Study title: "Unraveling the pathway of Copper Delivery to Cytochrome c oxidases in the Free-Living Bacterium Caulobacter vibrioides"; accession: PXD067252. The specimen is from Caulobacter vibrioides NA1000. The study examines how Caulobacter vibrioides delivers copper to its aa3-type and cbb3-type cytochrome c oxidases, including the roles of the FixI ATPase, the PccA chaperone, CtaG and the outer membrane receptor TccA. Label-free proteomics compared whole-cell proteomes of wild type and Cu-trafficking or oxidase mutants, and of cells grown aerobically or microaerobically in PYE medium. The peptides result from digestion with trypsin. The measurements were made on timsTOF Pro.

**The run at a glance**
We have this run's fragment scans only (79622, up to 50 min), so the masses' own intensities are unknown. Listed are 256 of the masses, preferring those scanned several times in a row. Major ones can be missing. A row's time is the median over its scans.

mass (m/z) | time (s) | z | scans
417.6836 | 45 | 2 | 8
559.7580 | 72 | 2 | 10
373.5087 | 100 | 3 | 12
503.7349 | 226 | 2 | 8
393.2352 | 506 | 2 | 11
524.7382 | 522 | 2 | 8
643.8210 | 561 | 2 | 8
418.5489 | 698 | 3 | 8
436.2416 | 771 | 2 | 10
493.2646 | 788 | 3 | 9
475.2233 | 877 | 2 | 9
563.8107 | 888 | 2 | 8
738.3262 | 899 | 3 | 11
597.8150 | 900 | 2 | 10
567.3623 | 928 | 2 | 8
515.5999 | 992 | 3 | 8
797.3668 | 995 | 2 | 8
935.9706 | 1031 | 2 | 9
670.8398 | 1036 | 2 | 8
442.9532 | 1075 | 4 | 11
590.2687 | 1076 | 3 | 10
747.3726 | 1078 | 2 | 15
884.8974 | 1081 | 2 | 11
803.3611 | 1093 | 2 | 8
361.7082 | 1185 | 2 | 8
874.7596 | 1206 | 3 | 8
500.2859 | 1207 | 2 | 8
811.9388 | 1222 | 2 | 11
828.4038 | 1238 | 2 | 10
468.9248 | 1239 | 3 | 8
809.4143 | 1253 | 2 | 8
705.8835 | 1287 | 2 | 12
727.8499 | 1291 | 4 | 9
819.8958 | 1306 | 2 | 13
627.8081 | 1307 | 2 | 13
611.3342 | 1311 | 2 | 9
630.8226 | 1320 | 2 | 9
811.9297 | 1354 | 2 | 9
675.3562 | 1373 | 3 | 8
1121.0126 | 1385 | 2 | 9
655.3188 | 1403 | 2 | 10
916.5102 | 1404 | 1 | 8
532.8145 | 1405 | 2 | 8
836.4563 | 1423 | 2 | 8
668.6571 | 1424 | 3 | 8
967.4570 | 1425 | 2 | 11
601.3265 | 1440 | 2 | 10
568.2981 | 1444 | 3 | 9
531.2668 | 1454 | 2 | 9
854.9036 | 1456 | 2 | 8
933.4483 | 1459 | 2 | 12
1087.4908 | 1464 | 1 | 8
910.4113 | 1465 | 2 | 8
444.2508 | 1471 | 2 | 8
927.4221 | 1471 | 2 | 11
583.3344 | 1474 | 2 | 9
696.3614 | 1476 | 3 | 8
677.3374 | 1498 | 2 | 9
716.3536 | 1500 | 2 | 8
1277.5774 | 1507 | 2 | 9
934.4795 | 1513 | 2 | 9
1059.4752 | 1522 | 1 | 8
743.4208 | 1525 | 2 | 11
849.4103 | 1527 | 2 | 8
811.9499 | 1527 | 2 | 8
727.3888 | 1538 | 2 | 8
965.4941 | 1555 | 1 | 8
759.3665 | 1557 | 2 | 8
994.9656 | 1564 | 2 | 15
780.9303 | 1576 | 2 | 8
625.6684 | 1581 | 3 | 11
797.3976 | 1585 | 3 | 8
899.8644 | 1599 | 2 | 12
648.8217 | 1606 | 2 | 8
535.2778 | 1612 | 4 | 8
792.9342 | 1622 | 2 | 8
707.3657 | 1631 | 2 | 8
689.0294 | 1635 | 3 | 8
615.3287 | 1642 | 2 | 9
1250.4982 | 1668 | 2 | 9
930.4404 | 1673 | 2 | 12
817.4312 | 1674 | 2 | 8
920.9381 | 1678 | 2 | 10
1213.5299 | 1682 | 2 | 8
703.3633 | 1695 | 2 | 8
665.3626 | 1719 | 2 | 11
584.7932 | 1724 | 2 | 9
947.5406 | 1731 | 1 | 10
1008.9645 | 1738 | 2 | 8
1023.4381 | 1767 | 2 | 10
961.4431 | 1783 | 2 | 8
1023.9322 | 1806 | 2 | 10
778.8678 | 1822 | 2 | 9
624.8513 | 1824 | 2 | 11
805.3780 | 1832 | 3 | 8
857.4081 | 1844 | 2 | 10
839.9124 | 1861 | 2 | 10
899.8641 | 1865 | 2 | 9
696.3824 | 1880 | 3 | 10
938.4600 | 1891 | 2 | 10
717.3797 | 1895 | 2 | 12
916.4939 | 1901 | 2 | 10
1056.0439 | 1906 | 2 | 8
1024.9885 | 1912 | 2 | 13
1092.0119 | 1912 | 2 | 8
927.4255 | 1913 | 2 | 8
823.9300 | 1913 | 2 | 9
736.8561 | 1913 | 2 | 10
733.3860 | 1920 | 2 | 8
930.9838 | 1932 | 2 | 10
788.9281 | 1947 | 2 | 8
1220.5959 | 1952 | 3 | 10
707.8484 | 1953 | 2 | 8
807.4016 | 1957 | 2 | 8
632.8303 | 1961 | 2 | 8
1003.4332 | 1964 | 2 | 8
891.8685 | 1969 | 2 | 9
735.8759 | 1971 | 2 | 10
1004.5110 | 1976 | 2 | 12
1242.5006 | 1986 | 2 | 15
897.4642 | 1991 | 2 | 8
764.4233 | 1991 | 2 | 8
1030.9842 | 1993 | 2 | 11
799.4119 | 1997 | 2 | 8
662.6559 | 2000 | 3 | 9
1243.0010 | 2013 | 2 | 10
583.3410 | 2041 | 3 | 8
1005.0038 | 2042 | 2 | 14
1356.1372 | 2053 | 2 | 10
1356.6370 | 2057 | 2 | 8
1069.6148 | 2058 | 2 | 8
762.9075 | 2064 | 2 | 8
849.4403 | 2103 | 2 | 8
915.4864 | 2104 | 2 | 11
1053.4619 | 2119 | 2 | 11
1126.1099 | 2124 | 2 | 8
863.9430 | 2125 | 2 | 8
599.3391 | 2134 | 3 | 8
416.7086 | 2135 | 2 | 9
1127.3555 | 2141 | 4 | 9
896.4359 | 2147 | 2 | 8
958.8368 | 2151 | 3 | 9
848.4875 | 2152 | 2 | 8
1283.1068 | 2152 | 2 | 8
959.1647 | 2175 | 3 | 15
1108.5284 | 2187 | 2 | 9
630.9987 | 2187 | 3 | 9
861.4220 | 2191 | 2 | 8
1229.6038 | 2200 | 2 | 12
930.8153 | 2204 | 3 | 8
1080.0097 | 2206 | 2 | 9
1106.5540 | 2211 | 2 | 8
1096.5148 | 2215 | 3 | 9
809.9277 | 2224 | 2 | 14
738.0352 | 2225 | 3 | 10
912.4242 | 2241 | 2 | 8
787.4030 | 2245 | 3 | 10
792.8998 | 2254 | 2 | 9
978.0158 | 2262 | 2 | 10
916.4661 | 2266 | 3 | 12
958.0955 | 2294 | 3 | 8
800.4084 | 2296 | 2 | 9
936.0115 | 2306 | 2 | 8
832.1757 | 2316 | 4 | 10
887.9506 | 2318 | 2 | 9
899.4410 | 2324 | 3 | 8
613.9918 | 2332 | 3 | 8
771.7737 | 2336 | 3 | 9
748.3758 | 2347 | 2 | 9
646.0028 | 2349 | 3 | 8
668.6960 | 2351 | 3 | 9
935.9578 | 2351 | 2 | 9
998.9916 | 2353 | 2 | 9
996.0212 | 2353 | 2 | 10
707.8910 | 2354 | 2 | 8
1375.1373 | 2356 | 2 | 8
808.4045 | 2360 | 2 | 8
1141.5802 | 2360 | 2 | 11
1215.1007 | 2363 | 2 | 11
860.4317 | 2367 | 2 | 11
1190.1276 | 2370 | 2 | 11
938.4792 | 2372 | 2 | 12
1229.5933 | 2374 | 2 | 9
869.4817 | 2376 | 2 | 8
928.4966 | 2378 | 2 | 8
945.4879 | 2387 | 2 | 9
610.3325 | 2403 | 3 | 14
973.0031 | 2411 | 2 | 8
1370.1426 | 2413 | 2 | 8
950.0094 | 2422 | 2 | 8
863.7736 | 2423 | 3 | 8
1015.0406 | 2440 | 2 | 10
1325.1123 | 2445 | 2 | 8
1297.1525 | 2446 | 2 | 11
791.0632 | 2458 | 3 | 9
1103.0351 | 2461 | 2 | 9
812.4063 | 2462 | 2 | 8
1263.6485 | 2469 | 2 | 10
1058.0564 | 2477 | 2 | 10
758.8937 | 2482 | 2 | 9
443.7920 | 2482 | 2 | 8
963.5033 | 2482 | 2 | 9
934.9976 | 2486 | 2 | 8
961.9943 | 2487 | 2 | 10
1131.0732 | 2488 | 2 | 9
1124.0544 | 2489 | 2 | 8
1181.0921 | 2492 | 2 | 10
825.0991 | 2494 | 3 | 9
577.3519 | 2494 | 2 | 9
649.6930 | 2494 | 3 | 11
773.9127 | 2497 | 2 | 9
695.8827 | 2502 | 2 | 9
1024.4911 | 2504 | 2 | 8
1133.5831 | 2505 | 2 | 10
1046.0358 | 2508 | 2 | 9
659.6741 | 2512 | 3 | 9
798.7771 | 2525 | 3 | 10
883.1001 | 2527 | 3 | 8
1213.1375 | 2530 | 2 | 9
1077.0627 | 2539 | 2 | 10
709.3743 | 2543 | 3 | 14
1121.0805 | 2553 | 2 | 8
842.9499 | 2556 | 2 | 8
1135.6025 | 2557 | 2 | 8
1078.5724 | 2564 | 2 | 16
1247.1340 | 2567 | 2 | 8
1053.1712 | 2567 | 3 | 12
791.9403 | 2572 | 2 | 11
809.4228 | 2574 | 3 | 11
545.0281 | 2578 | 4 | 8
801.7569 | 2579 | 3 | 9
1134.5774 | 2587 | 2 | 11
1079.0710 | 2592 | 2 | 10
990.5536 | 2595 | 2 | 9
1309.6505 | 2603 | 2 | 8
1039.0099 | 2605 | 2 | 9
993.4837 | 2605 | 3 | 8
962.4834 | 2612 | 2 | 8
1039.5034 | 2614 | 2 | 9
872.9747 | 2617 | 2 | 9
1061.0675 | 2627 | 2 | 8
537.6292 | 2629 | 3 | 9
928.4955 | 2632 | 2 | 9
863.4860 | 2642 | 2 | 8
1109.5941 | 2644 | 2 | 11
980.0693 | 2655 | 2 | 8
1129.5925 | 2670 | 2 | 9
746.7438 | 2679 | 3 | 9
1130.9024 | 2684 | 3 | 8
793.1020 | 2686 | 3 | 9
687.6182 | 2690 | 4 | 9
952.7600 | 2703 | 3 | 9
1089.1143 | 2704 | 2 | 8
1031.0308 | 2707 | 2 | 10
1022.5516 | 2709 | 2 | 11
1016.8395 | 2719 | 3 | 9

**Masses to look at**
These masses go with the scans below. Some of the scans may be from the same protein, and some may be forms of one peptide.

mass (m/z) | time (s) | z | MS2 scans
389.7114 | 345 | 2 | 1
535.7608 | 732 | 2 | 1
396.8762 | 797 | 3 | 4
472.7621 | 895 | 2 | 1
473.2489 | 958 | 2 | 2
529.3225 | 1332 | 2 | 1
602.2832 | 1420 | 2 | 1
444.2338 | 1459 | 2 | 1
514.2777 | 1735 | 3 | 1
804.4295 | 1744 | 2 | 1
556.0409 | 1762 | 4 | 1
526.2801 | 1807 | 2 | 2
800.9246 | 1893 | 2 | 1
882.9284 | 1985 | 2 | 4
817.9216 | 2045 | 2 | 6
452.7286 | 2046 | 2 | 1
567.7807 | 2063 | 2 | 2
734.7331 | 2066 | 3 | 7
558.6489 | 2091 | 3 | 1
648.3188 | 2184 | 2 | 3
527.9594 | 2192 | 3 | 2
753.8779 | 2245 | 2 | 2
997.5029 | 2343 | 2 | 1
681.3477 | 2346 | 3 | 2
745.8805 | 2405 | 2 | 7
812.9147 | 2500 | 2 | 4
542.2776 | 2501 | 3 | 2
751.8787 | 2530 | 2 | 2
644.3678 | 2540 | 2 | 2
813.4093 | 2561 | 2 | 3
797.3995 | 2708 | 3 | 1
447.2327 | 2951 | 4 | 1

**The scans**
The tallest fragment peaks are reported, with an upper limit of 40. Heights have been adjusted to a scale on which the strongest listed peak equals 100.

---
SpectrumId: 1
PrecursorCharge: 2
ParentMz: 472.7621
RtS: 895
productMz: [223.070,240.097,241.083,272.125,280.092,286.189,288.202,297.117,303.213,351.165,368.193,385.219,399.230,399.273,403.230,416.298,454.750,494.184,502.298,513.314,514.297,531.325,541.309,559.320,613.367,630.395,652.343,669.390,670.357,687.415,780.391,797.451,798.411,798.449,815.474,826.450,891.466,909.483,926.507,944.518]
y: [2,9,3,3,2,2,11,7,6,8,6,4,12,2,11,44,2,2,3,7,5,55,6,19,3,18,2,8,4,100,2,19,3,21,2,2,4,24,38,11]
Labelled peaks: {"303.21": "y2+", "416.30": "y3+", "531.33": "y4+", "630.40": "y5+", "687.42": "y6+", "815.47": "y7+", "798.41": "b7+", "286.19": "y2-NH3+", "399.27": "y3-NH3+", "513.31": "y4-H2O+", "514.30": "y4-NH3+", "613.37": "y5-NH3+", "798.45": "y7-NH3+", "240.10": "b2-H2O+", "241.08": "b2-NH3+", "297.12": "b3-H2O+", "944.52": "precursor+", "272.13": "GVD internal", "385.22": "DLR internal"}
ID: EQGVDLRK
Assignment confidence: 99%
Lower-ranked matches: -
Source protein: Chaperone protein DnaK (dnaK, P20442)

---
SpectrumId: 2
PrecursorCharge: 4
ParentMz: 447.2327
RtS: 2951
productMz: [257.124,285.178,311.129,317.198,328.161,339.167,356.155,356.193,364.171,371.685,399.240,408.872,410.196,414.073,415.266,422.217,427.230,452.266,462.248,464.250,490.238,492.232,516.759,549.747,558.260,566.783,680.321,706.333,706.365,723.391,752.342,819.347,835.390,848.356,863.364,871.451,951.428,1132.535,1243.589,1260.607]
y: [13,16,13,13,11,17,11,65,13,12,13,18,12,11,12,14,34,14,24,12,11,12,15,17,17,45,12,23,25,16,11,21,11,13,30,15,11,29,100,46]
Labelled peaks: {"723.39": "y6+", "566.78": "y9++", "1260.61": "y10+", "356.19": "b3+", "427.23": "b4+", "706.37": "y6-NH3+", "558.26": "y9-NH3++", "1243.59": "y10-NH3+", "339.17": "b3-NH3+", "257.12": "QQ internal", "328.16": "QQA internal", "490.24": "FGRE internal"}
ID: VQQAVQDFFGREPHK
Assignment confidence: 90%
Lower-ranked matches: -
Source protein: Chaperone protein DnaK (dnaK, P20442)

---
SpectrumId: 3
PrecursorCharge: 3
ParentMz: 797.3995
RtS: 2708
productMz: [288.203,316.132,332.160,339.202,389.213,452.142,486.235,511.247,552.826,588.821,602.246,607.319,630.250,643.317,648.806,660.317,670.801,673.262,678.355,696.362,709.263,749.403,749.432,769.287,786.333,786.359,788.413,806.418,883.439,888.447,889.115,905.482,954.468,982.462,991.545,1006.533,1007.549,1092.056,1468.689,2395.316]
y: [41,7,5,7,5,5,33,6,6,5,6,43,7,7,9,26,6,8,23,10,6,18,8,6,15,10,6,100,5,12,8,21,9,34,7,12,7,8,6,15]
Labelled peaks: {"288.20": "y2+", "607.32": "y5+", "678.36": "y6+", "749.40": "y7+", "806.42": "y8+", "905.48": "y9+", "1006.53": "y10+", "316.13": "b2+", "673.26": "b6+", "786.33": "b7+", "982.46": "b9+", "788.41": "y8-H2O+", "888.45": "y9-NH3+", "696.36": "y14-NH3++", "1468.69": "b14-NH3+", "954.47": "a9+", "332.16": "PAY internal"}
ID: WEGNADLPVPAYATVGAAGFDLR
Assignment confidence: 99%
Lower-ranked matches: -
Source protein: Deoxyuridine 5'-triphosphate nucleotidohydrolase (dut, B8GVZ0)

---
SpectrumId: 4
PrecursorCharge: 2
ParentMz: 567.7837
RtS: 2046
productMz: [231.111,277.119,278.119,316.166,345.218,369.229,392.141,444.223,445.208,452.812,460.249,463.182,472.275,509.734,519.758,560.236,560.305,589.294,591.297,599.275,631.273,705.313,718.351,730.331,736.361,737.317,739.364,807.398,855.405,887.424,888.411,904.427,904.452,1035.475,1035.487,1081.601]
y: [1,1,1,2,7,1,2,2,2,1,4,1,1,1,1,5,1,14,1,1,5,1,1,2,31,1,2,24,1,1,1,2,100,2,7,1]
Labelled peaks: {"345.22": "y3+", "460.25": "y4+", "589.29": "y5+", "736.36": "y6+", "807.40": "y7+", "904.45": "y8+", "1035.49": "y9+", "718.35": "y6-H2O+", "887.42": "y8-NH3+", "509.73": "y9-NH3++", "277.12": "FE internal", "316.17": "PAF internal", "392.14": "FED internal", "445.21": "PAFE internal", "463.18": "AFED internal", "560.24": "PAFED internal", "631.27": "PAFEDA internal"}
ID: VMPAFEDAVR
Assignment confidence: 99%
Lower-ranked matches: -
Source protein: Lipid-A-disaccharide synthase (lpxB, A0A0H3C7X4)

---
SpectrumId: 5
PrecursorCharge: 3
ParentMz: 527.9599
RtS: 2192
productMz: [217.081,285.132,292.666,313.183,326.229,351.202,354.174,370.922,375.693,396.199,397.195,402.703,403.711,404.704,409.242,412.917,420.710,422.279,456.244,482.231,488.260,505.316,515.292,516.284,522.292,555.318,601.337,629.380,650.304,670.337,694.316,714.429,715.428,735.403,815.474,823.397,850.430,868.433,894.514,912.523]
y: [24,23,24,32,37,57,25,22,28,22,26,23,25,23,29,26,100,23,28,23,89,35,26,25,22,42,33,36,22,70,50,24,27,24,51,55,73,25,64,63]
Labelled peaks: {"351.20": "y3+", "488.26": "y4+", "601.34": "y5+", "714.43": "y6+", "815.47": "y7+", "912.52": "y8+", "412.92": "y11+++", "670.34": "b6+", "868.43": "b8+", "292.67": "y5-NH3++", "894.51": "y8-H2O+", "375.69": "b7-NH3++", "850.43": "b8-H2O+", "217.08": "a2+", "522.29": "precursor-NH3+++", "285.13": "HF internal", "456.24": "ETPK internal"}
ID: DETPKVPTILHFGK
Assignment confidence: 90%
Lower-ranked matches: -
Source protein: Carboxymethylenebutenolidase (CCNA_00510, A0A0H3C5K6)

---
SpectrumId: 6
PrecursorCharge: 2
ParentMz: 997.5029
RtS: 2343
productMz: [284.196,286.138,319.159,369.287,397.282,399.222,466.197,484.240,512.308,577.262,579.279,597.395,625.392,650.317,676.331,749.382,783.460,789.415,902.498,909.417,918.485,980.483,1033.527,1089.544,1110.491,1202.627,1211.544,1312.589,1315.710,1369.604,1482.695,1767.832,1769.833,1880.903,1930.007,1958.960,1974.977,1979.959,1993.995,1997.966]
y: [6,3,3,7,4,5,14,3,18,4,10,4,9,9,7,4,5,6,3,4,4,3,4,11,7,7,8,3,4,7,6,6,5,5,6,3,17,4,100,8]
Labelled peaks: {"319.16": "y3+", "466.20": "y4+", "579.28": "y5+", "650.32": "y6+", "749.38": "y7+", "909.42": "y8+", "1110.49": "y10+", "1211.54": "y11+", "1312.59": "y12+", "1369.60": "y13+", "1482.70": "y14+", "1767.83": "y17+", "1880.90": "y18+", "284.20": "b3+", "397.28": "b4+", "512.31": "b5+", "625.39": "b6+", "783.46": "b8+", "369.29": "a4+", "597.40": "a6+", "1994.00": "precursor+", "286.14": "GID internal", "399.22": "IGID internal"}
ID: IIGIDLGTTNSC[Carbamidomethyl]VAIM[Oxidation]DGK
Assignment confidence: 99%
Lower-ranked matches: -
Source protein: Chaperone protein DnaK (dnaK, P20442)
Looks chimeric with: AQYDVVIIGGGPGGYNAAIR, 2+, precursor 996.02. Ions: b5+ 577.26, b6+ 676.33, b7+ 789.42, b8+ 902.50, y9+ 918.49, y12+ 1089.54, y13+ 1202.63, y14+ 1315.71

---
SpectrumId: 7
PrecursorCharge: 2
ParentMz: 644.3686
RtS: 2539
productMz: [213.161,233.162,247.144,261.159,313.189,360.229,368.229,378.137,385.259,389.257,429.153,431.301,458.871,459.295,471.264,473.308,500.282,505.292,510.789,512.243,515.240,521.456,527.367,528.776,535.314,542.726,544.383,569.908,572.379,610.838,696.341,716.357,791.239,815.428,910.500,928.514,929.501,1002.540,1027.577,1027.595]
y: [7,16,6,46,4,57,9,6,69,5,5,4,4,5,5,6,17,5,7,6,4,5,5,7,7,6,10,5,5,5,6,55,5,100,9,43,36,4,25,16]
Labelled peaks: {"385.26": "y3+", "500.28": "y4+", "716.36": "y6+", "815.43": "y7+", "928.51": "y8+", "1027.58": "y9+", "261.16": "b2+", "360.23": "b3+", "473.31": "b4+", "572.38": "b5+", "368.23": "y3-NH3+", "910.50": "y8-H2O+", "505.29": "y9-H2O++", "233.16": "a2+", "544.38": "a5+", "213.16": "VI internal", "247.14": "FV internal", "459.30": "FVIV internal"}
ID: LFVIVTDDPLR
Assignment confidence: 99%
Lower-ranked matches: -
Source protein: Nucleoside 2-deoxyribosyltransferase (CCNA_02201, A0A0H3CBF8)

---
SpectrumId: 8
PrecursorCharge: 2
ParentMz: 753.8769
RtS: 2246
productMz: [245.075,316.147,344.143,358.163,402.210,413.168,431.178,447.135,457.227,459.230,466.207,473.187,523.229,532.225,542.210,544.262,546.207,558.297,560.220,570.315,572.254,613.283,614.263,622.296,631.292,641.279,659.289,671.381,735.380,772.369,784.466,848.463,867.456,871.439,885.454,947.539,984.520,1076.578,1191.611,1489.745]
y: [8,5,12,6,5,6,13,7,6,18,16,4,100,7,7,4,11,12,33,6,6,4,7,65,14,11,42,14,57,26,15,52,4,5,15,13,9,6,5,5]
Labelled peaks: {"466.21": "y4+", "523.23": "y5+", "622.30": "y6+", "735.38": "y7+", "848.46": "y8+", "947.54": "y9+", "1076.58": "y10+", "1191.61": "y11+", "316.15": "b3+", "431.18": "b4+", "560.22": "b5+", "659.29": "b6+", "772.37": "b7+", "885.45": "b8+", "984.52": "b9+", "402.21": "y4-CH4SO+", "459.23": "y5-CH4SO+", "558.30": "y6-CH4SO+", "671.38": "y7-CH4SO+", "784.47": "y8-CH4SO+", "413.17": "b4-H2O+", "542.21": "b5-H2O+", "641.28": "b6-H2O+", "867.46": "b8-H2O+", "532.23": "a5+", "631.29": "a6+", "245.08": "DE internal", "344.14": "DID internal", "358.16": "IDE internal", "457.23": "IDEV internal", "473.19": "DIDE internal"}
ID: SDIDEVILVGGM[Oxidation]SR
Assignment confidence: 99%
Lower-ranked matches: -
Source protein: Chaperone protein DnaK (dnaK, P20442)

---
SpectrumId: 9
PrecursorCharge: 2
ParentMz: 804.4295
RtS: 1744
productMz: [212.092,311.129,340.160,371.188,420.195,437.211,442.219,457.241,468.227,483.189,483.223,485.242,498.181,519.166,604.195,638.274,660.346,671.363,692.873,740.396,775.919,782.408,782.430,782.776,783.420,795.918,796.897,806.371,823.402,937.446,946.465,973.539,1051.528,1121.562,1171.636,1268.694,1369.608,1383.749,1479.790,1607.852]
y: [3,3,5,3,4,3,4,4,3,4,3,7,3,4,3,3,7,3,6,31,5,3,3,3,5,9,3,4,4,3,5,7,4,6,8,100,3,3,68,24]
Labelled peaks: {"973.54": "y9+", "1171.64": "y11+", "1268.69": "y12+", "1479.79": "y14+", "740.40": "y14++", "775.92": "y15++", "340.16": "b4+", "437.21": "b5+", "795.92": "precursor-NH3++", "1607.85": "precursor+"}
ID: GAPNPPTGTIQTQIGR
Assignment confidence: 90%
Lower-ranked matches: -
Source protein: Pseudouridine synthase (CCNA_00485, A0A0H3C4T0)
Looks chimeric with: AAAAEAALNYGAGAAASR, 2+, precursor 803.40. Ions: y9+ 823.40, y10+ 937.45, b10+ 946.47, y12+ 1121.56

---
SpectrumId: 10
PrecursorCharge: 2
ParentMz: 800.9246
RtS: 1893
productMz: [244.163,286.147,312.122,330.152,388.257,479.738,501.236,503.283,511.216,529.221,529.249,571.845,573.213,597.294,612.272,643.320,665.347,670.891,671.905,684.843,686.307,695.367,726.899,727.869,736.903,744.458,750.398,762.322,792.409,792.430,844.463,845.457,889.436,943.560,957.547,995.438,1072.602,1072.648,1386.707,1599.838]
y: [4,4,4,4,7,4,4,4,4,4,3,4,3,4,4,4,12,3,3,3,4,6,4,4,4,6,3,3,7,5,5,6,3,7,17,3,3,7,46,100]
Labelled peaks: {"388.26": "y4+", "503.28": "y5+", "744.46": "y7+", "943.56": "y9+", "1072.60": "y10+", "665.35": "y12++", "1386.71": "y13+", "750.40": "y14++", "529.25": "b5+", "727.87": "b14++", "244.16": "a3+", "792.41": "precursor-NH3++"}
ID: TIGPC[Carbamidomethyl]EQALKDAGLK
Assignment confidence: 99%
Lower-ranked matches: -
Source protein: Chaperone protein DnaK (dnaK, P20442)

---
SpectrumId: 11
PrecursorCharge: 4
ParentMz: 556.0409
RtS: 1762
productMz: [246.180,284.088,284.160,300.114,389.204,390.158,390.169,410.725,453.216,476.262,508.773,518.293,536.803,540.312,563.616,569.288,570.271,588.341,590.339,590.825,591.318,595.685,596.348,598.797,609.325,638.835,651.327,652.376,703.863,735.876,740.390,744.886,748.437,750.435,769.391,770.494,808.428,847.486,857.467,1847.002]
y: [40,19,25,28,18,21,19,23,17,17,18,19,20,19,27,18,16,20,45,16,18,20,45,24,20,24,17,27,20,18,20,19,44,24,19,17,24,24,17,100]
Labelled peaks: {"246.18": "y2+", "748.44": "y6+", "847.49": "y7+", "1847.00": "y16+", "638.84": "y11-H2O++", "390.17": "PYE internal"}
ID: TASDPVVEKDKGM[Oxidation]VPYEIVK
Assignment confidence: 60%
Lower-ranked matches: -
Source protein: Chaperone protein DnaK (dnaK, P20442), if the peptide is right

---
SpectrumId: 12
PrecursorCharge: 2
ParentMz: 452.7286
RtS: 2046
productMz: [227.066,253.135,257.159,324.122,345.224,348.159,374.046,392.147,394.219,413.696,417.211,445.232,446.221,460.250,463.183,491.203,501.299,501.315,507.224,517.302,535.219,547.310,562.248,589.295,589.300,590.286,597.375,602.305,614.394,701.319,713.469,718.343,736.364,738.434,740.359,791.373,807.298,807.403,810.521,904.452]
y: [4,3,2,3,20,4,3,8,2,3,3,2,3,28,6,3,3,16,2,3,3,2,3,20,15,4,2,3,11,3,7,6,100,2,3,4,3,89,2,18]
Against scan 4, the neutral mass is about 230.11 Da lighter. The peaks in common include scan 4's y3+, y4+, y5+, y6+ and y7+.
Labelled peaks: {"345.22": "y3+", "460.25": "y4+", "589.30": "y5+", "736.36": "y6+", "807.40": "y7+", "257.16": "y2-NH3+", "718.34": "y6-H2O+", "904.45": "precursor+", "348.16": "AFE internal", "392.15": "FED internal", "463.18": "AFED internal"}
ID: PAFEDAVR
Assignment confidence: 99%
Lower-ranked matches: -
Source protein: Lipid-A-disaccharide synthase (lpxB, A0A0H3C7X4)

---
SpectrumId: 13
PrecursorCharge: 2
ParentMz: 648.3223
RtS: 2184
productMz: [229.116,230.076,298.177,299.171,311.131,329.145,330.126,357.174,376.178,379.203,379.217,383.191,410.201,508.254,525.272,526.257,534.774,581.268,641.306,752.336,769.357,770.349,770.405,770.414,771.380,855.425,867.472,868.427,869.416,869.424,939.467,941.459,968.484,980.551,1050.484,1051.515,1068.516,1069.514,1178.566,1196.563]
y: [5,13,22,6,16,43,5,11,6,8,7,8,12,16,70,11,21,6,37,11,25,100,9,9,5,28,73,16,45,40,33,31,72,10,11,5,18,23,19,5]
Labelled peaks: {"379.20": "y3+", "641.31": "y5+", "769.36": "y6+", "868.43": "y7+", "939.47": "y8+", "1196.56": "y10+", "229.12": "b2+", "357.17": "b3+", "770.35": "b7+", "752.34": "y6-NH3+", "376.18": "y6-H2O++", "1050.48": "y9-NH3+", "1178.57": "y10-H2O+", "410.20": "b4-H2O+", "299.17": "QAV internal", "329.15": "Q[Deamidated]QA internal"}
ID: VQ[Deamidated]QAVQDFFGR
Assignment confidence: 80%
Lower-ranked matches: VQQ[Deamidated]AVQDFFGR - 15%
These differ only in where the modification sits.
Source protein: Chaperone protein DnaK (dnaK, P20442)

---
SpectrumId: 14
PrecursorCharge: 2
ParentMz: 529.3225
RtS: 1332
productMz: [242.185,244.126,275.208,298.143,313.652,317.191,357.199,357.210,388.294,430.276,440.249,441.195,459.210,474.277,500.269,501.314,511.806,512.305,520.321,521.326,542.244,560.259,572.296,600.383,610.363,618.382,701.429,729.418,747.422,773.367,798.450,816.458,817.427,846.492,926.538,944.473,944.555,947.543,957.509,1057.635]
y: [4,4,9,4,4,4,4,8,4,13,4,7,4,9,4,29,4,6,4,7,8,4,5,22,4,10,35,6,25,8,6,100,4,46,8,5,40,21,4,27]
Labelled peaks: {"317.19": "y3+", "430.28": "y4+", "501.31": "y5+", "600.38": "y6+", "701.43": "y7+", "816.46": "y8+", "944.56": "y9+", "242.19": "b2+", "357.21": "b3+", "798.45": "y8-H2O+", "926.54": "y9-H2O+", "440.25": "b4-H2O+", "610.36": "b6-H2O+", "520.32": "precursor-H2O++", "1057.64": "precursor+"}
ID: LKDTVALAAR
Assignment confidence: 99%
Lower-ranked matches: -
Source protein: Lipid-A-disaccharide synthase (lpxB, A0A0H3C7X4)

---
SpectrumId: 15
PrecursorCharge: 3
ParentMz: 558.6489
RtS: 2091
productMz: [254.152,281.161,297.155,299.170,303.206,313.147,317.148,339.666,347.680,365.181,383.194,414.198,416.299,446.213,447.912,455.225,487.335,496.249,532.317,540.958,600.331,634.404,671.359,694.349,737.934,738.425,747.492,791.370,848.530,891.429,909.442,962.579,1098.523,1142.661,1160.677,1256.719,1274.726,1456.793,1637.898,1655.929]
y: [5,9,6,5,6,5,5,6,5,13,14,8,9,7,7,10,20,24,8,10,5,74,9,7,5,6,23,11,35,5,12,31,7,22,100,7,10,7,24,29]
Labelled peaks: {"416.30": "y3+", "487.34": "y4+", "634.40": "y5+", "747.49": "y6+", "848.53": "y7+", "962.58": "y8+", "532.32": "y9++", "1160.68": "y10+", "1274.73": "y11+", "299.17": "b3+", "1142.66": "y10-H2O+", "1256.72": "y11-H2O+", "281.16": "b3-H2O+", "383.19": "b4-NH3+", "496.25": "b5-H2O+", "694.35": "b7-H2O+", "909.44": "b9-H2O+", "317.15": "TNT internal", "414.20": "TNPT internal"}
ID: QAVTNPTNTLFAIKR
Assignment confidence: 99%
Lower-ranked matches: -
Source protein: Chaperone protein DnaK (dnaK, P20442)

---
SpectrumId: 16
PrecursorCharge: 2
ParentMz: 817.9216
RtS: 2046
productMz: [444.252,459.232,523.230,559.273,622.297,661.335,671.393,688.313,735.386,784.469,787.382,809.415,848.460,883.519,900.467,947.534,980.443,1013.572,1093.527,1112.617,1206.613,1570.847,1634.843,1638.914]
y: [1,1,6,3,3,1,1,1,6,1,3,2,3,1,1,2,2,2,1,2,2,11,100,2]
Compared with scan 8, the neutral mass is about 128.09 Da heavier. The peaks in common include scan 8's y5+, y6+, y7+, y8+ and y9+. Shifted by that mass: scan 8's b4+ to 559.27 (b5+ here), b5+ to 688.31 (b6+ here), b6+ to 787.38 (b7+ here), b7+ to 900.47 (b8+ here), b9+ to 1112.62 (b10+ here).
Labelled peaks: {"523.23": "y5+", "622.30": "y6+", "735.39": "y7+", "848.46": "y8+", "947.53": "y9+", "444.25": "b4+", "559.27": "b5+", "688.31": "b6+", "787.38": "b7+", "900.47": "b8+", "1112.62": "b10+", "459.23": "y5-CH4SO+", "784.47": "y8-CH4SO+", "809.42": "precursor-NH3++", "1634.84": "precursor+"}
ID: KSDIDEVILVGGM[Oxidation]SR
Assignment confidence: 99%
Lower-ranked matches: -
Source protein: Chaperone protein DnaK (dnaK, P20442)

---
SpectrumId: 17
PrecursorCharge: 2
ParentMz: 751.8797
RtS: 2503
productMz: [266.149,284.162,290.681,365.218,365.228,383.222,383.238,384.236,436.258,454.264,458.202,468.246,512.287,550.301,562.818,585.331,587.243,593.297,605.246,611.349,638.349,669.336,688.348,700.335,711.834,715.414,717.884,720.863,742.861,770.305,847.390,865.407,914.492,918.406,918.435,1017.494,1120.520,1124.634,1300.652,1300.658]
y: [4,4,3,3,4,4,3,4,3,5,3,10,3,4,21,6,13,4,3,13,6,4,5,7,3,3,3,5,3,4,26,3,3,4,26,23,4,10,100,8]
Labelled peaks: -
ID: unassigned

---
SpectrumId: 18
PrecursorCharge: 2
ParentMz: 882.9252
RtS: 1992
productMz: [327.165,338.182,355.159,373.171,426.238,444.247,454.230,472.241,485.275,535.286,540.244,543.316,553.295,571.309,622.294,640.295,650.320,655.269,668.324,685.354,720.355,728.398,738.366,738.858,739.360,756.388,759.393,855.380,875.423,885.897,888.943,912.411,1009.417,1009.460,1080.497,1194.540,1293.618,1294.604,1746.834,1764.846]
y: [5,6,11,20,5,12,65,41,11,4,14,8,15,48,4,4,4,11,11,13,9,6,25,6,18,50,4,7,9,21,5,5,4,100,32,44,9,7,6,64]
Labelled peaks: {"338.18": "y2+", "540.24": "y4+", "655.27": "y5+", "855.38": "y7+", "912.41": "y8+", "1009.46": "y9+", "1080.50": "y10+", "1194.54": "y11+", "1293.62": "y12+", "373.17": "b4+", "472.24": "b5+", "571.31": "b6+", "685.35": "b7+", "756.39": "b8+", "738.86": "y14-NH3++", "355.16": "b4-H2O+", "454.23": "b5-H2O+", "553.30": "b6-H2O+", "668.32": "b7-NH3+", "739.36": "b8-NH3+", "444.25": "a5+", "543.32": "a6+", "728.40": "a8+", "1764.85": "precursor+", "327.17": "APGT internal"}
ID: N[Deamidated]GVTVVNAPGTVDSDYR
Assignment confidence: 98%
Lower-ranked matches: -
Source protein: Deoxyuridine 5'-triphosphate nucleotidohydrolase (dut, B8GVZ0)

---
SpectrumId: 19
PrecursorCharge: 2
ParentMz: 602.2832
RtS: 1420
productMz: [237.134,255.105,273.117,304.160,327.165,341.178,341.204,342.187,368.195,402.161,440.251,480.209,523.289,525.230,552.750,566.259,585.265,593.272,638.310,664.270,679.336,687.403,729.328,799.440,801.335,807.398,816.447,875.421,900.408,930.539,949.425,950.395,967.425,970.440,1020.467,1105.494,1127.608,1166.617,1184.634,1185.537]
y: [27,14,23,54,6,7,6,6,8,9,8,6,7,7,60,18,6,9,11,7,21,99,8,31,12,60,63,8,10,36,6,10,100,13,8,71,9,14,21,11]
Labelled peaks: {"304.16": "y2+", "566.26": "y4+", "679.34": "y5+", "807.40": "y6+", "967.43": "y7+", "552.75": "y8++", "237.13": "b2+", "525.23": "b4+", "638.31": "b5+", "900.41": "b7+", "402.16": "y3-NH3+", "949.43": "y7-H2O+", "950.40": "y7-NH3+", "593.27": "precursor-H2O++"}
ID: VHC[Carbamidomethyl]QLFDER
Assignment confidence: 99%
Lower-ranked matches: -
Source protein: UPF0260 protein CCNA_03385 (CCNA_03385, B8H4M6)

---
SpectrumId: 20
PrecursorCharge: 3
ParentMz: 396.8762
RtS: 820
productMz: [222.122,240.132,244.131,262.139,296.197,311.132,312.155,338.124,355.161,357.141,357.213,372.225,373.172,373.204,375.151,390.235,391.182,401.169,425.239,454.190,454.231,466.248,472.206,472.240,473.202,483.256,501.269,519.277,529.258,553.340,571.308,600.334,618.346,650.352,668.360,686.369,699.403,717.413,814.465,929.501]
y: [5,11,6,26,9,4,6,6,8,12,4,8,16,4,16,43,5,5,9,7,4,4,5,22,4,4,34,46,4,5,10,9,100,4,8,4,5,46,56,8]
Labelled peaks: {"262.14": "y2+", "390.24": "y3+", "519.28": "y4+", "618.35": "y5+", "717.41": "y6+", "814.47": "y7+", "929.50": "y8+", "375.15": "b4+", "472.21": "b5+", "244.13": "y2-H2O+", "372.23": "y3-H2O+", "373.20": "y3-NH3+", "501.27": "y4-H2O+", "600.33": "y5-H2O+", "699.40": "y6-H2O+", "357.14": "b4-H2O+", "454.19": "b5-H2O+", "296.20": "PVV internal", "312.16": "DPV internal", "355.16": "EKD-H2O internal", "357.21": "VEK internal", "373.17": "EKD internal", "425.24": "PVVE internal", "472.24": "VEKD internal", "668.36": "PVVEKD internal"}
ID: TASDPVVEKDK
Assignment confidence: 99%
Lower-ranked matches: -
Source protein: Chaperone protein DnaK (dnaK, P20442)

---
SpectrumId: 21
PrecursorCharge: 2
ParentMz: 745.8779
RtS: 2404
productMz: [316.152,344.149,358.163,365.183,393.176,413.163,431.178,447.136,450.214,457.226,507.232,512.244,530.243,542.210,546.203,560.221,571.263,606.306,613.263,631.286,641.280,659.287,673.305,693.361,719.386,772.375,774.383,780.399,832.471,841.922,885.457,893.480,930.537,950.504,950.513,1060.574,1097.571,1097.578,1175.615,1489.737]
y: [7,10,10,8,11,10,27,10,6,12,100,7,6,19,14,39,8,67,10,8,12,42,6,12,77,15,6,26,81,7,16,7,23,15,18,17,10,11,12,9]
Relative to scan 8, this peptide measures about 16.00 Da lighter. Recurring here: scan 8's b3+, b4+, b5+, b6+, b7+ and b8+. Shifted by that mass: that scan's y4+ to 450.21, y5+ to 507.23, y6+ to 606.31, y7+ to 719.39, y8+ to 832.47.
Labelled peaks: {"450.21": "y4+", "507.23": "y5+", "606.31": "y6+", "719.39": "y7+", "832.47": "y8+", "1060.57": "y10+", "1175.62": "y11+", "316.15": "b3+", "431.18": "b4+", "560.22": "b5+", "659.29": "b6+", "772.38": "b7+", "885.46": "b8+", "693.36": "y13-H2O++", "413.16": "b4-H2O+", "542.21": "b5-H2O+", "641.28": "b6-H2O+", "358.16": "IDE internal"}
ID: SDIDEVILVGGMSR
Assignment confidence: 99%
Lower-ranked matches: -
Source protein: Chaperone protein DnaK (dnaK, P20442)
Looks chimeric with: ATGYFGLSNYLGAR, 2+, precursor 745.38. Ions: b4+ 393.18, y7+ 780.40, y8+ 893.48, y9+ 950.50, y10+ 1097.58

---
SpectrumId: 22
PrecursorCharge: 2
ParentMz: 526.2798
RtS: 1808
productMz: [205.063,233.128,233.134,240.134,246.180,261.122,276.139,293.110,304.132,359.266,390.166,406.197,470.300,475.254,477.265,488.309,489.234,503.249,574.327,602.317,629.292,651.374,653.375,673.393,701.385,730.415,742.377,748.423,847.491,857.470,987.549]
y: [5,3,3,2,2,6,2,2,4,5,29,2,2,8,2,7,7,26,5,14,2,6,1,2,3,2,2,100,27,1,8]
Labelled peaks: {"246.18": "y2+", "359.27": "y3+", "488.31": "y4+", "651.37": "y5+", "748.42": "y6+", "847.49": "y7+", "205.06": "b2+", "304.13": "b3+", "470.30": "y4-H2O+", "730.42": "y6-H2O+", "240.13": "b3-CH4SO+", "629.29": "b6-CH4SO+", "742.38": "b7-CH4SO+", "276.14": "a3+", "233.13": "PY-CO internal", "261.12": "PY internal", "390.17": "PYE internal", "406.20": "YEI internal", "489.23": "VPYE internal", "503.25": "PYEI internal", "602.32": "PYEIV internal"}
ID: GM[Oxidation]VPYEIVK
Assignment confidence: 99%
Lower-ranked matches: -
Source protein: Chaperone protein DnaK (dnaK, P20442)

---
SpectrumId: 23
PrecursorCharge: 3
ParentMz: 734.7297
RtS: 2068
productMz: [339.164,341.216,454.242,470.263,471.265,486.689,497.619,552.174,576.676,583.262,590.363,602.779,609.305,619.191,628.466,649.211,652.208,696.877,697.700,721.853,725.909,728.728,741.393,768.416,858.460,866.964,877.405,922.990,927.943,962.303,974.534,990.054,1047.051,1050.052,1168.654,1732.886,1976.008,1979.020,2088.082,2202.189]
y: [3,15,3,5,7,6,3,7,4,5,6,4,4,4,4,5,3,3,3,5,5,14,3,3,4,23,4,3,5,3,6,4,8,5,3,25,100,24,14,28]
Labelled peaks: {"974.53": "y9+", "696.88": "y13++", "866.96": "y17++", "1976.01": "y19+", "341.22": "b3+", "470.26": "b4+", "858.46": "y17-NH3++", "728.73": "precursor-H2O+++", "2202.19": "precursor+"}
ID: IINEPTAAALAYGLDKNDGKK
Assignment confidence: 90%
Lower-ranked matches: -
Source protein: Chaperone protein DnaK (dnaK, P20442)

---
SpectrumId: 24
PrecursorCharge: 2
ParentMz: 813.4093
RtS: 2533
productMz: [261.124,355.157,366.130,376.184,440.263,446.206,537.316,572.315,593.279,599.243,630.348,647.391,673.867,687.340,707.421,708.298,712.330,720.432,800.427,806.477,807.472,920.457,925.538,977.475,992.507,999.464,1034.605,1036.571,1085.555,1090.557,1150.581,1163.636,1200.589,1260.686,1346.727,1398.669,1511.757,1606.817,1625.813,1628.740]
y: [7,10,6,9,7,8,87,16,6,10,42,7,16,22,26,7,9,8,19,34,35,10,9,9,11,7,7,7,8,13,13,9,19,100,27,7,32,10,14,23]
Labelled peaks: {"720.43": "y6+", "807.47": "y7+", "1163.64": "y10+", "1260.69": "y11+", "366.13": "b3+", "1625.81": "precursor+"}
ID: DYSPQEVSAFILQ[Deamidated]K
Assignment confidence: 35%
Lower-ranked matches: DYSPQ[Deamidated]EVSAFILQK - 25%
These differ only in where the modification sits.
Source protein: Chaperone protein DnaK (dnaK, P20442), if the peptide is right

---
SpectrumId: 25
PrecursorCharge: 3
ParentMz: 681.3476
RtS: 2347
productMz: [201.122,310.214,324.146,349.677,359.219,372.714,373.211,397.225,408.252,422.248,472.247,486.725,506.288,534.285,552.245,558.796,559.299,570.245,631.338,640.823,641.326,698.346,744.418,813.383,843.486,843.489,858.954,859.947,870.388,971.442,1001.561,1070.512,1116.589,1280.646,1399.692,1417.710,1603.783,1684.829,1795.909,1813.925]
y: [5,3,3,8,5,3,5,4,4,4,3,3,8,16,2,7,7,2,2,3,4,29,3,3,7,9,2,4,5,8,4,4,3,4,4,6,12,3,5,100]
Labelled peaks: {"472.25": "y4+", "698.35": "y6+", "349.68": "y6++", "813.38": "y7+", "870.39": "y8+", "971.44": "y9+", "1070.51": "y10+", "1280.65": "y12+", "640.82": "y12++", "1417.71": "y13+", "1603.78": "y14+", "1813.93": "y16+", "1399.69": "y13-H2O+", "1795.91": "y16-H2O+", "201.12": "a2+", "310.21": "PLV internal", "324.15": "WH internal", "397.23": "PLW internal", "534.29": "PLWH internal", "552.25": "PESTH internal", "631.34": "PLWHP internal", "744.42": "PLWHPL internal", "641.33": "y12++ M+1"}
ID: DLPLWHPLVTGDPESTHK
Assignment confidence: 99%
Lower-ranked matches: -
Source protein: UPF0260 protein CCNA_03385 (CCNA_03385, B8H4M6)

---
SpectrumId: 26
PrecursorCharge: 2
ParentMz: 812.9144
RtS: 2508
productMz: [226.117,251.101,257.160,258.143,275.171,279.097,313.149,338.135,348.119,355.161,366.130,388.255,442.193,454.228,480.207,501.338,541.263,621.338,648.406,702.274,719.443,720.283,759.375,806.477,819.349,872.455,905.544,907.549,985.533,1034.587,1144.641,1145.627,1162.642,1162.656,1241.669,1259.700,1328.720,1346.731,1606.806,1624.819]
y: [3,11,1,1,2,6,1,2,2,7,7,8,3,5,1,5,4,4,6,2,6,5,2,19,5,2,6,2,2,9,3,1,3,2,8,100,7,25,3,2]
Labelled peaks: {"275.17": "y2+", "388.26": "y3+", "501.34": "y4+", "648.41": "y5+", "719.44": "y6+", "806.48": "y7+", "905.54": "y8+", "1034.59": "y9+", "1162.64": "y10+", "1259.70": "y11+", "1346.73": "y12+", "279.10": "b2+", "366.13": "b3+", "720.28": "b6+", "819.35": "b7+", "257.16": "y2-H2O+", "258.14": "y2-NH3+", "1144.64": "y10-H2O+", "1145.63": "y10-NH3+", "1328.72": "y12-H2O+", "348.12": "b3-H2O+", "702.27": "b6-H2O+", "251.10": "a2+", "338.14": "a3+", "1624.82": "precursor+", "226.12": "PQ internal", "313.15": "SPQ internal", "355.16": "PQE internal", "442.19": "SPQE internal", "454.23": "PQEV internal", "541.26": "PQEVS internal"}
ID: DYSPQEVSAFILQK
Assignment confidence: 99%
Lower-ranked matches: -
Source protein: Chaperone protein DnaK (dnaK, P20442)

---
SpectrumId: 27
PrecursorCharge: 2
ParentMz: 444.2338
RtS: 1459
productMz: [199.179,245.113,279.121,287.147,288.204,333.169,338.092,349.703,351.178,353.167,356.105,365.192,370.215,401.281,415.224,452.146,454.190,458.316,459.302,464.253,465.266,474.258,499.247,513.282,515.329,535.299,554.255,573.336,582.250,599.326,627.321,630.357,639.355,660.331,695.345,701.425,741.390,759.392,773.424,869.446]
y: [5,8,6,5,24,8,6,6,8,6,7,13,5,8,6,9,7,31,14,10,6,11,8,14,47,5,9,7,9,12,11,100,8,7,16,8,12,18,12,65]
Labelled peaks: {"573.34": "y5+", "630.36": "y6+", "695.35": "b8-H2O+"}
ID: DAAGLDAVR
Assignment confidence: 55%
Lower-ranked matches: -
Source protein: NADPH-dependent 2,4-dienoyl-CoA reductase (fadH, A0A258CUV7), if the peptide is right

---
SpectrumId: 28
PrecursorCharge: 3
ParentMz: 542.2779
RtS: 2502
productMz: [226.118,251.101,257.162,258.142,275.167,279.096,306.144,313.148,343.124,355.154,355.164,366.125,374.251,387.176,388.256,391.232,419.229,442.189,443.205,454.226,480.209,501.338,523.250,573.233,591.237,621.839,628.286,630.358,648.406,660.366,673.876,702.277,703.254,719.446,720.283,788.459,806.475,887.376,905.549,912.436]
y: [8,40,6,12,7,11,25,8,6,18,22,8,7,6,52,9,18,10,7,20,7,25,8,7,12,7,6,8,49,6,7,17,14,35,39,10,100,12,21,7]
The same neutral mass as scan 26, at another charge and at about the same time. Shared peaks include that scan's b6+, y2+, y3+, y4+, y5+, y6+, y7+ and y8+.
Labelled peaks: {"275.17": "y2+", "388.26": "y3+", "501.34": "y4+", "648.41": "y5+", "719.45": "y6+", "806.48": "y7+", "905.55": "y8+", "630.36": "y11++", "673.88": "y12++", "279.10": "b2+", "366.13": "b3+", "591.24": "b5+", "720.28": "b6+", "257.16": "y2-H2O+", "258.14": "y2-NH3+", "788.46": "y7-H2O+", "621.84": "y11-NH3++", "573.23": "b5-H2O+", "702.28": "b6-H2O+", "703.25": "b6-NH3+", "251.10": "a2+", "226.12": "PQ internal", "306.14": "SAF internal", "313.15": "SPQ internal", "419.23": "SAFI internal", "442.19": "SPQE internal", "454.23": "PQEV internal"}
ID: DYSPQEVSAFILQK
Assignment confidence: 99%
Lower-ranked matches: -
Source protein: Chaperone protein DnaK (dnaK, P20442)

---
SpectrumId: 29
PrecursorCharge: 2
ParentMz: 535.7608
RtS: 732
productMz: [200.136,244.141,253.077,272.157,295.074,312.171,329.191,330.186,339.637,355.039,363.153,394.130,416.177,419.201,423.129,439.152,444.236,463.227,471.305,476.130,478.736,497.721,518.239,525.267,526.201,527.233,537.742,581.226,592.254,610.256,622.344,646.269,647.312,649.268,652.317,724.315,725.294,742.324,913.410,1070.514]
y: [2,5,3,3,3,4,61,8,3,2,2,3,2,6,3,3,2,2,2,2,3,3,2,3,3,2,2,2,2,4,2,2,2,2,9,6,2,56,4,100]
Labelled peaks: {"329.19": "y3+", "652.32": "y6+", "419.20": "b3+", "742.32": "b6+", "312.17": "y3-NH3+", "724.32": "b6-H2O+", "725.29": "b6-NH3+", "363.15": "b6-NH3++", "1070.51": "precursor+"}
ID: RFDHADPGR
Assignment confidence: 90%
Lower-ranked matches: -
Source protein: Lipid-A-disaccharide synthase (lpxB, A0A0H3C7X4)

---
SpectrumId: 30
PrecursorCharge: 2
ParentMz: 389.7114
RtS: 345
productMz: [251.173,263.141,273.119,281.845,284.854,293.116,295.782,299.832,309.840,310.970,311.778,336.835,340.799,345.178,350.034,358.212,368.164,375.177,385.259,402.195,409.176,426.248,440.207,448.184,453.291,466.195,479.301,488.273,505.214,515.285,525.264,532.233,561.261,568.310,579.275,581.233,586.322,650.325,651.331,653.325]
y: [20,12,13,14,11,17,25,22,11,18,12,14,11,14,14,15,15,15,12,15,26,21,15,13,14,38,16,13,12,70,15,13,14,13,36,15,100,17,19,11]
Labelled peaks: {"409.18": "y3+", "466.20": "y4+", "579.28": "y5+", "650.33": "y6+", "345.18": "y3-CH4SO+", "402.20": "y4-CH4SO+", "448.18": "y4-H2O+", "515.29": "y5-CH4SO+", "561.26": "y5-H2O+", "586.32": "y6-CH4SO+", "568.31": "b6-CH4SO+"}
ID: KALGM[Oxidation]DK
Assignment confidence: 98%
Lower-ranked matches: -
Source protein: Beta-barrel assembly machine (BAM) protein BamF (bamF, A0A0H3C6G4)

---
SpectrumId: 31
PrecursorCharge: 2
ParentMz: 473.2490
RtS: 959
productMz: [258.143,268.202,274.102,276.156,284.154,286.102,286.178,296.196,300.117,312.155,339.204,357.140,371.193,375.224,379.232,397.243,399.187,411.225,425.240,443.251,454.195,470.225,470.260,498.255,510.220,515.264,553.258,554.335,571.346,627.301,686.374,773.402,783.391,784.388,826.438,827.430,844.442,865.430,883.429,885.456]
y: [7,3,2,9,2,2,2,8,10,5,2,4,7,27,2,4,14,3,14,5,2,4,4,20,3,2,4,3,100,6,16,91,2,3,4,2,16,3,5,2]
Compared with scan 20, this peptide measures about 243.12 Da lighter. Shifted by that mass: that scan's y4+ to 276.16 (y2+ here), y5+ to 375.22 (y3+ here), y7+ to 571.35 (y5+ here), y8+ to 686.37 (y6+ here).
Labelled peaks: {"276.16": "y2+", "375.22": "y3+", "571.35": "y5+", "286.18": "y5++", "686.37": "y6+", "773.40": "y7+", "844.44": "y8+", "258.14": "y2-H2O+", "826.44": "y8-H2O+", "357.14": "b4-H2O+", "454.20": "b5-H2O+", "553.26": "b6-H2O+", "274.10": "ASD internal", "296.20": "PVV internal", "300.12": "SDP internal", "312.16": "DPV internal", "399.19": "SDPV internal", "411.23": "DPVV internal", "425.24": "PVVE internal"}
ID: TASDPVVEK
Assignment confidence: 99%
Lower-ranked matches: -
Source protein: Chaperone protein DnaK (dnaK, P20442)

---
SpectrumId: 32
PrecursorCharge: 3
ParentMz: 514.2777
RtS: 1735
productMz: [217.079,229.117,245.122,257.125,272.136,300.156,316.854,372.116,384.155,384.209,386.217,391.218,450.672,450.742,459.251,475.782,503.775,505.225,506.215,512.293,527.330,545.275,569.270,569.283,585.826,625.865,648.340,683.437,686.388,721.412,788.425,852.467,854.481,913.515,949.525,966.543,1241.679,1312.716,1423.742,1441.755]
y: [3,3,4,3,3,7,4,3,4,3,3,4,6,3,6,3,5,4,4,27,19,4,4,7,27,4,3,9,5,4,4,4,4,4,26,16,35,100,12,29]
Labelled peaks: {"527.33": "y5+", "683.44": "y6+", "966.54": "y9+", "512.29": "y10++", "585.83": "y11++", "1241.68": "y12+", "1312.72": "y13+", "1441.76": "y14+", "229.12": "b2+", "300.16": "b3+", "648.34": "b13++", "391.22": "y7-NH3++", "852.47": "y8-NH3+", "949.53": "y9-NH3+", "503.78": "y10-NH3++", "1423.74": "y14-H2O+", "272.14": "DR internal"}
ID: VEAAFGPADRPLAAR
Assignment confidence: 99%
Lower-ranked matches: -
Source protein: Pseudouridine synthase (CCNA_00485, A0A0H3C4T0)

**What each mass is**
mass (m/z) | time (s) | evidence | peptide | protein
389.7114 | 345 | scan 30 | KALGM[Oxidation]DK | bamF
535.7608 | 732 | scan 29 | RFDHADPGR | lpxB
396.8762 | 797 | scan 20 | TASDPVVEKDK | dnaK
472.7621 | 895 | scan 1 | EQGVDLRK | dnaK
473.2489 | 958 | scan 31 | TASDPVVEK | dnaK
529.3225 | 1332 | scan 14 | LKDTVALAAR | lpxB
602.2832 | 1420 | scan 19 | VHC[Carbamidomethyl]QLFDER | CCNA_03385
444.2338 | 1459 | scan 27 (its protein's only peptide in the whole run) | DAAGLDAVR (uncertain) | fadH, if the peptide is right (rests on one peptide)
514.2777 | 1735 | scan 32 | VEAAFGPADRPLAAR | Pseudouridine synthase (A0A0H3C4T0)
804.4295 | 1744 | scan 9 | GAPNPPTGTIQTQIGR | Pseudouridine synthase (A0A0H3C4T0)
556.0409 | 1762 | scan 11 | TASDPVVEKDKGM[Oxidation]VPYEIVK (uncertain) | dnaK, if the peptide is right
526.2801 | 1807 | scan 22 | GM[Oxidation]VPYEIVK | dnaK
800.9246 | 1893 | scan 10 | TIGPC[Carbamidomethyl]EQALKDAGLK | dnaK
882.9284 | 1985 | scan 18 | N[Deamidated]GVTVVNAPGTVDSDYR | dut
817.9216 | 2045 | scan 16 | KSDIDEVILVGGM[Oxidation]SR | dnaK
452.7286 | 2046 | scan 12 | PAFEDAVR | lpxB
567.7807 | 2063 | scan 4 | VMPAFEDAVR | lpxB
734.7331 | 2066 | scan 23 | IINEPTAAALAYGLDKNDGKK | dnaK
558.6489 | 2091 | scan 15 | QAVTNPTNTLFAIKR | dnaK
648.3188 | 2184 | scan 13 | VQ[Deamidated]QAVQDFFGR (site uncertain) | dnaK
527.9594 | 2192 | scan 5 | DETPKVPTILHFGK | Carboxymethylenebutenolidase (A0A0H3C5K6)
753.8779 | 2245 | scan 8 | SDIDEVILVGGM[Oxidation]SR | dnaK
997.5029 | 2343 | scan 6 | IIGIDLGTTNSC[Carbamidomethyl]VAIM[Oxidation]DGK | dnaK
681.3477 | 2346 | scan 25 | DLPLWHPLVTGDPESTHK | CCNA_03385
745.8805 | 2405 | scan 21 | SDIDEVILVGGMSR | dnaK
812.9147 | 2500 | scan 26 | DYSPQEVSAFILQK | dnaK
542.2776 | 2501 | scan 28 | DYSPQEVSAFILQK | dnaK
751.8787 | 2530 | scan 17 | unknown | -
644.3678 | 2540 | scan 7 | LFVIVTDDPLR | Nucleoside 2-deoxyribosyltransferase (A0A0H3CBF8)
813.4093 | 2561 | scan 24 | DYSPQEVSAFILQ[Deamidated]K (only a guess) | dnaK, if the peptide is right
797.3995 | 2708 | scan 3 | WEGNADLPVPAYATVGAAGFDLR | dut
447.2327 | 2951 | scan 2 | VQQAVQDFFGREPHK | dnaK

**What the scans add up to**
- Scans 1, 2, 6, 8, 10, 13, 15, 16, 20, 21, 22, 23, 26, 28 and 31: 13 peptides of Chaperone protein DnaK (dnaK, P20442). These scans cover residues 4-22, 57-71, 76-95, 109-122, 168-188, 242-249, 311-340 and 344-358 of its 631 residues. Scans 11 and 24 may belong here too.
- Scans 3 and 18: 2 peptides of Deoxyuridine 5'-triphosphate nucleotidohydrolase (dut, B8GVZ0). These scans cover residues 15-37 and 82-98 of its 155 residues.
- Scans 4, 12, 14 and 29: 4 peptides of Lipid-A-disaccharide synthase (lpxB, A0A0H3C7X4). These scans cover residues 82-91, 177-185 and 213-222 of its 398 residues.
- Scans 9 and 32: 2 peptides of Pseudouridine synthase (CCNA_00485, A0A0H3C4T0). These scans cover residues 200-215 and 239-253 of its 342 residues.
- Scans 19 and 25: 2 peptides of UPF0260 protein CCNA_03385 (CCNA_03385, B8H4M6). These scans cover residues 49-57 and 102-119 of its 162 residues.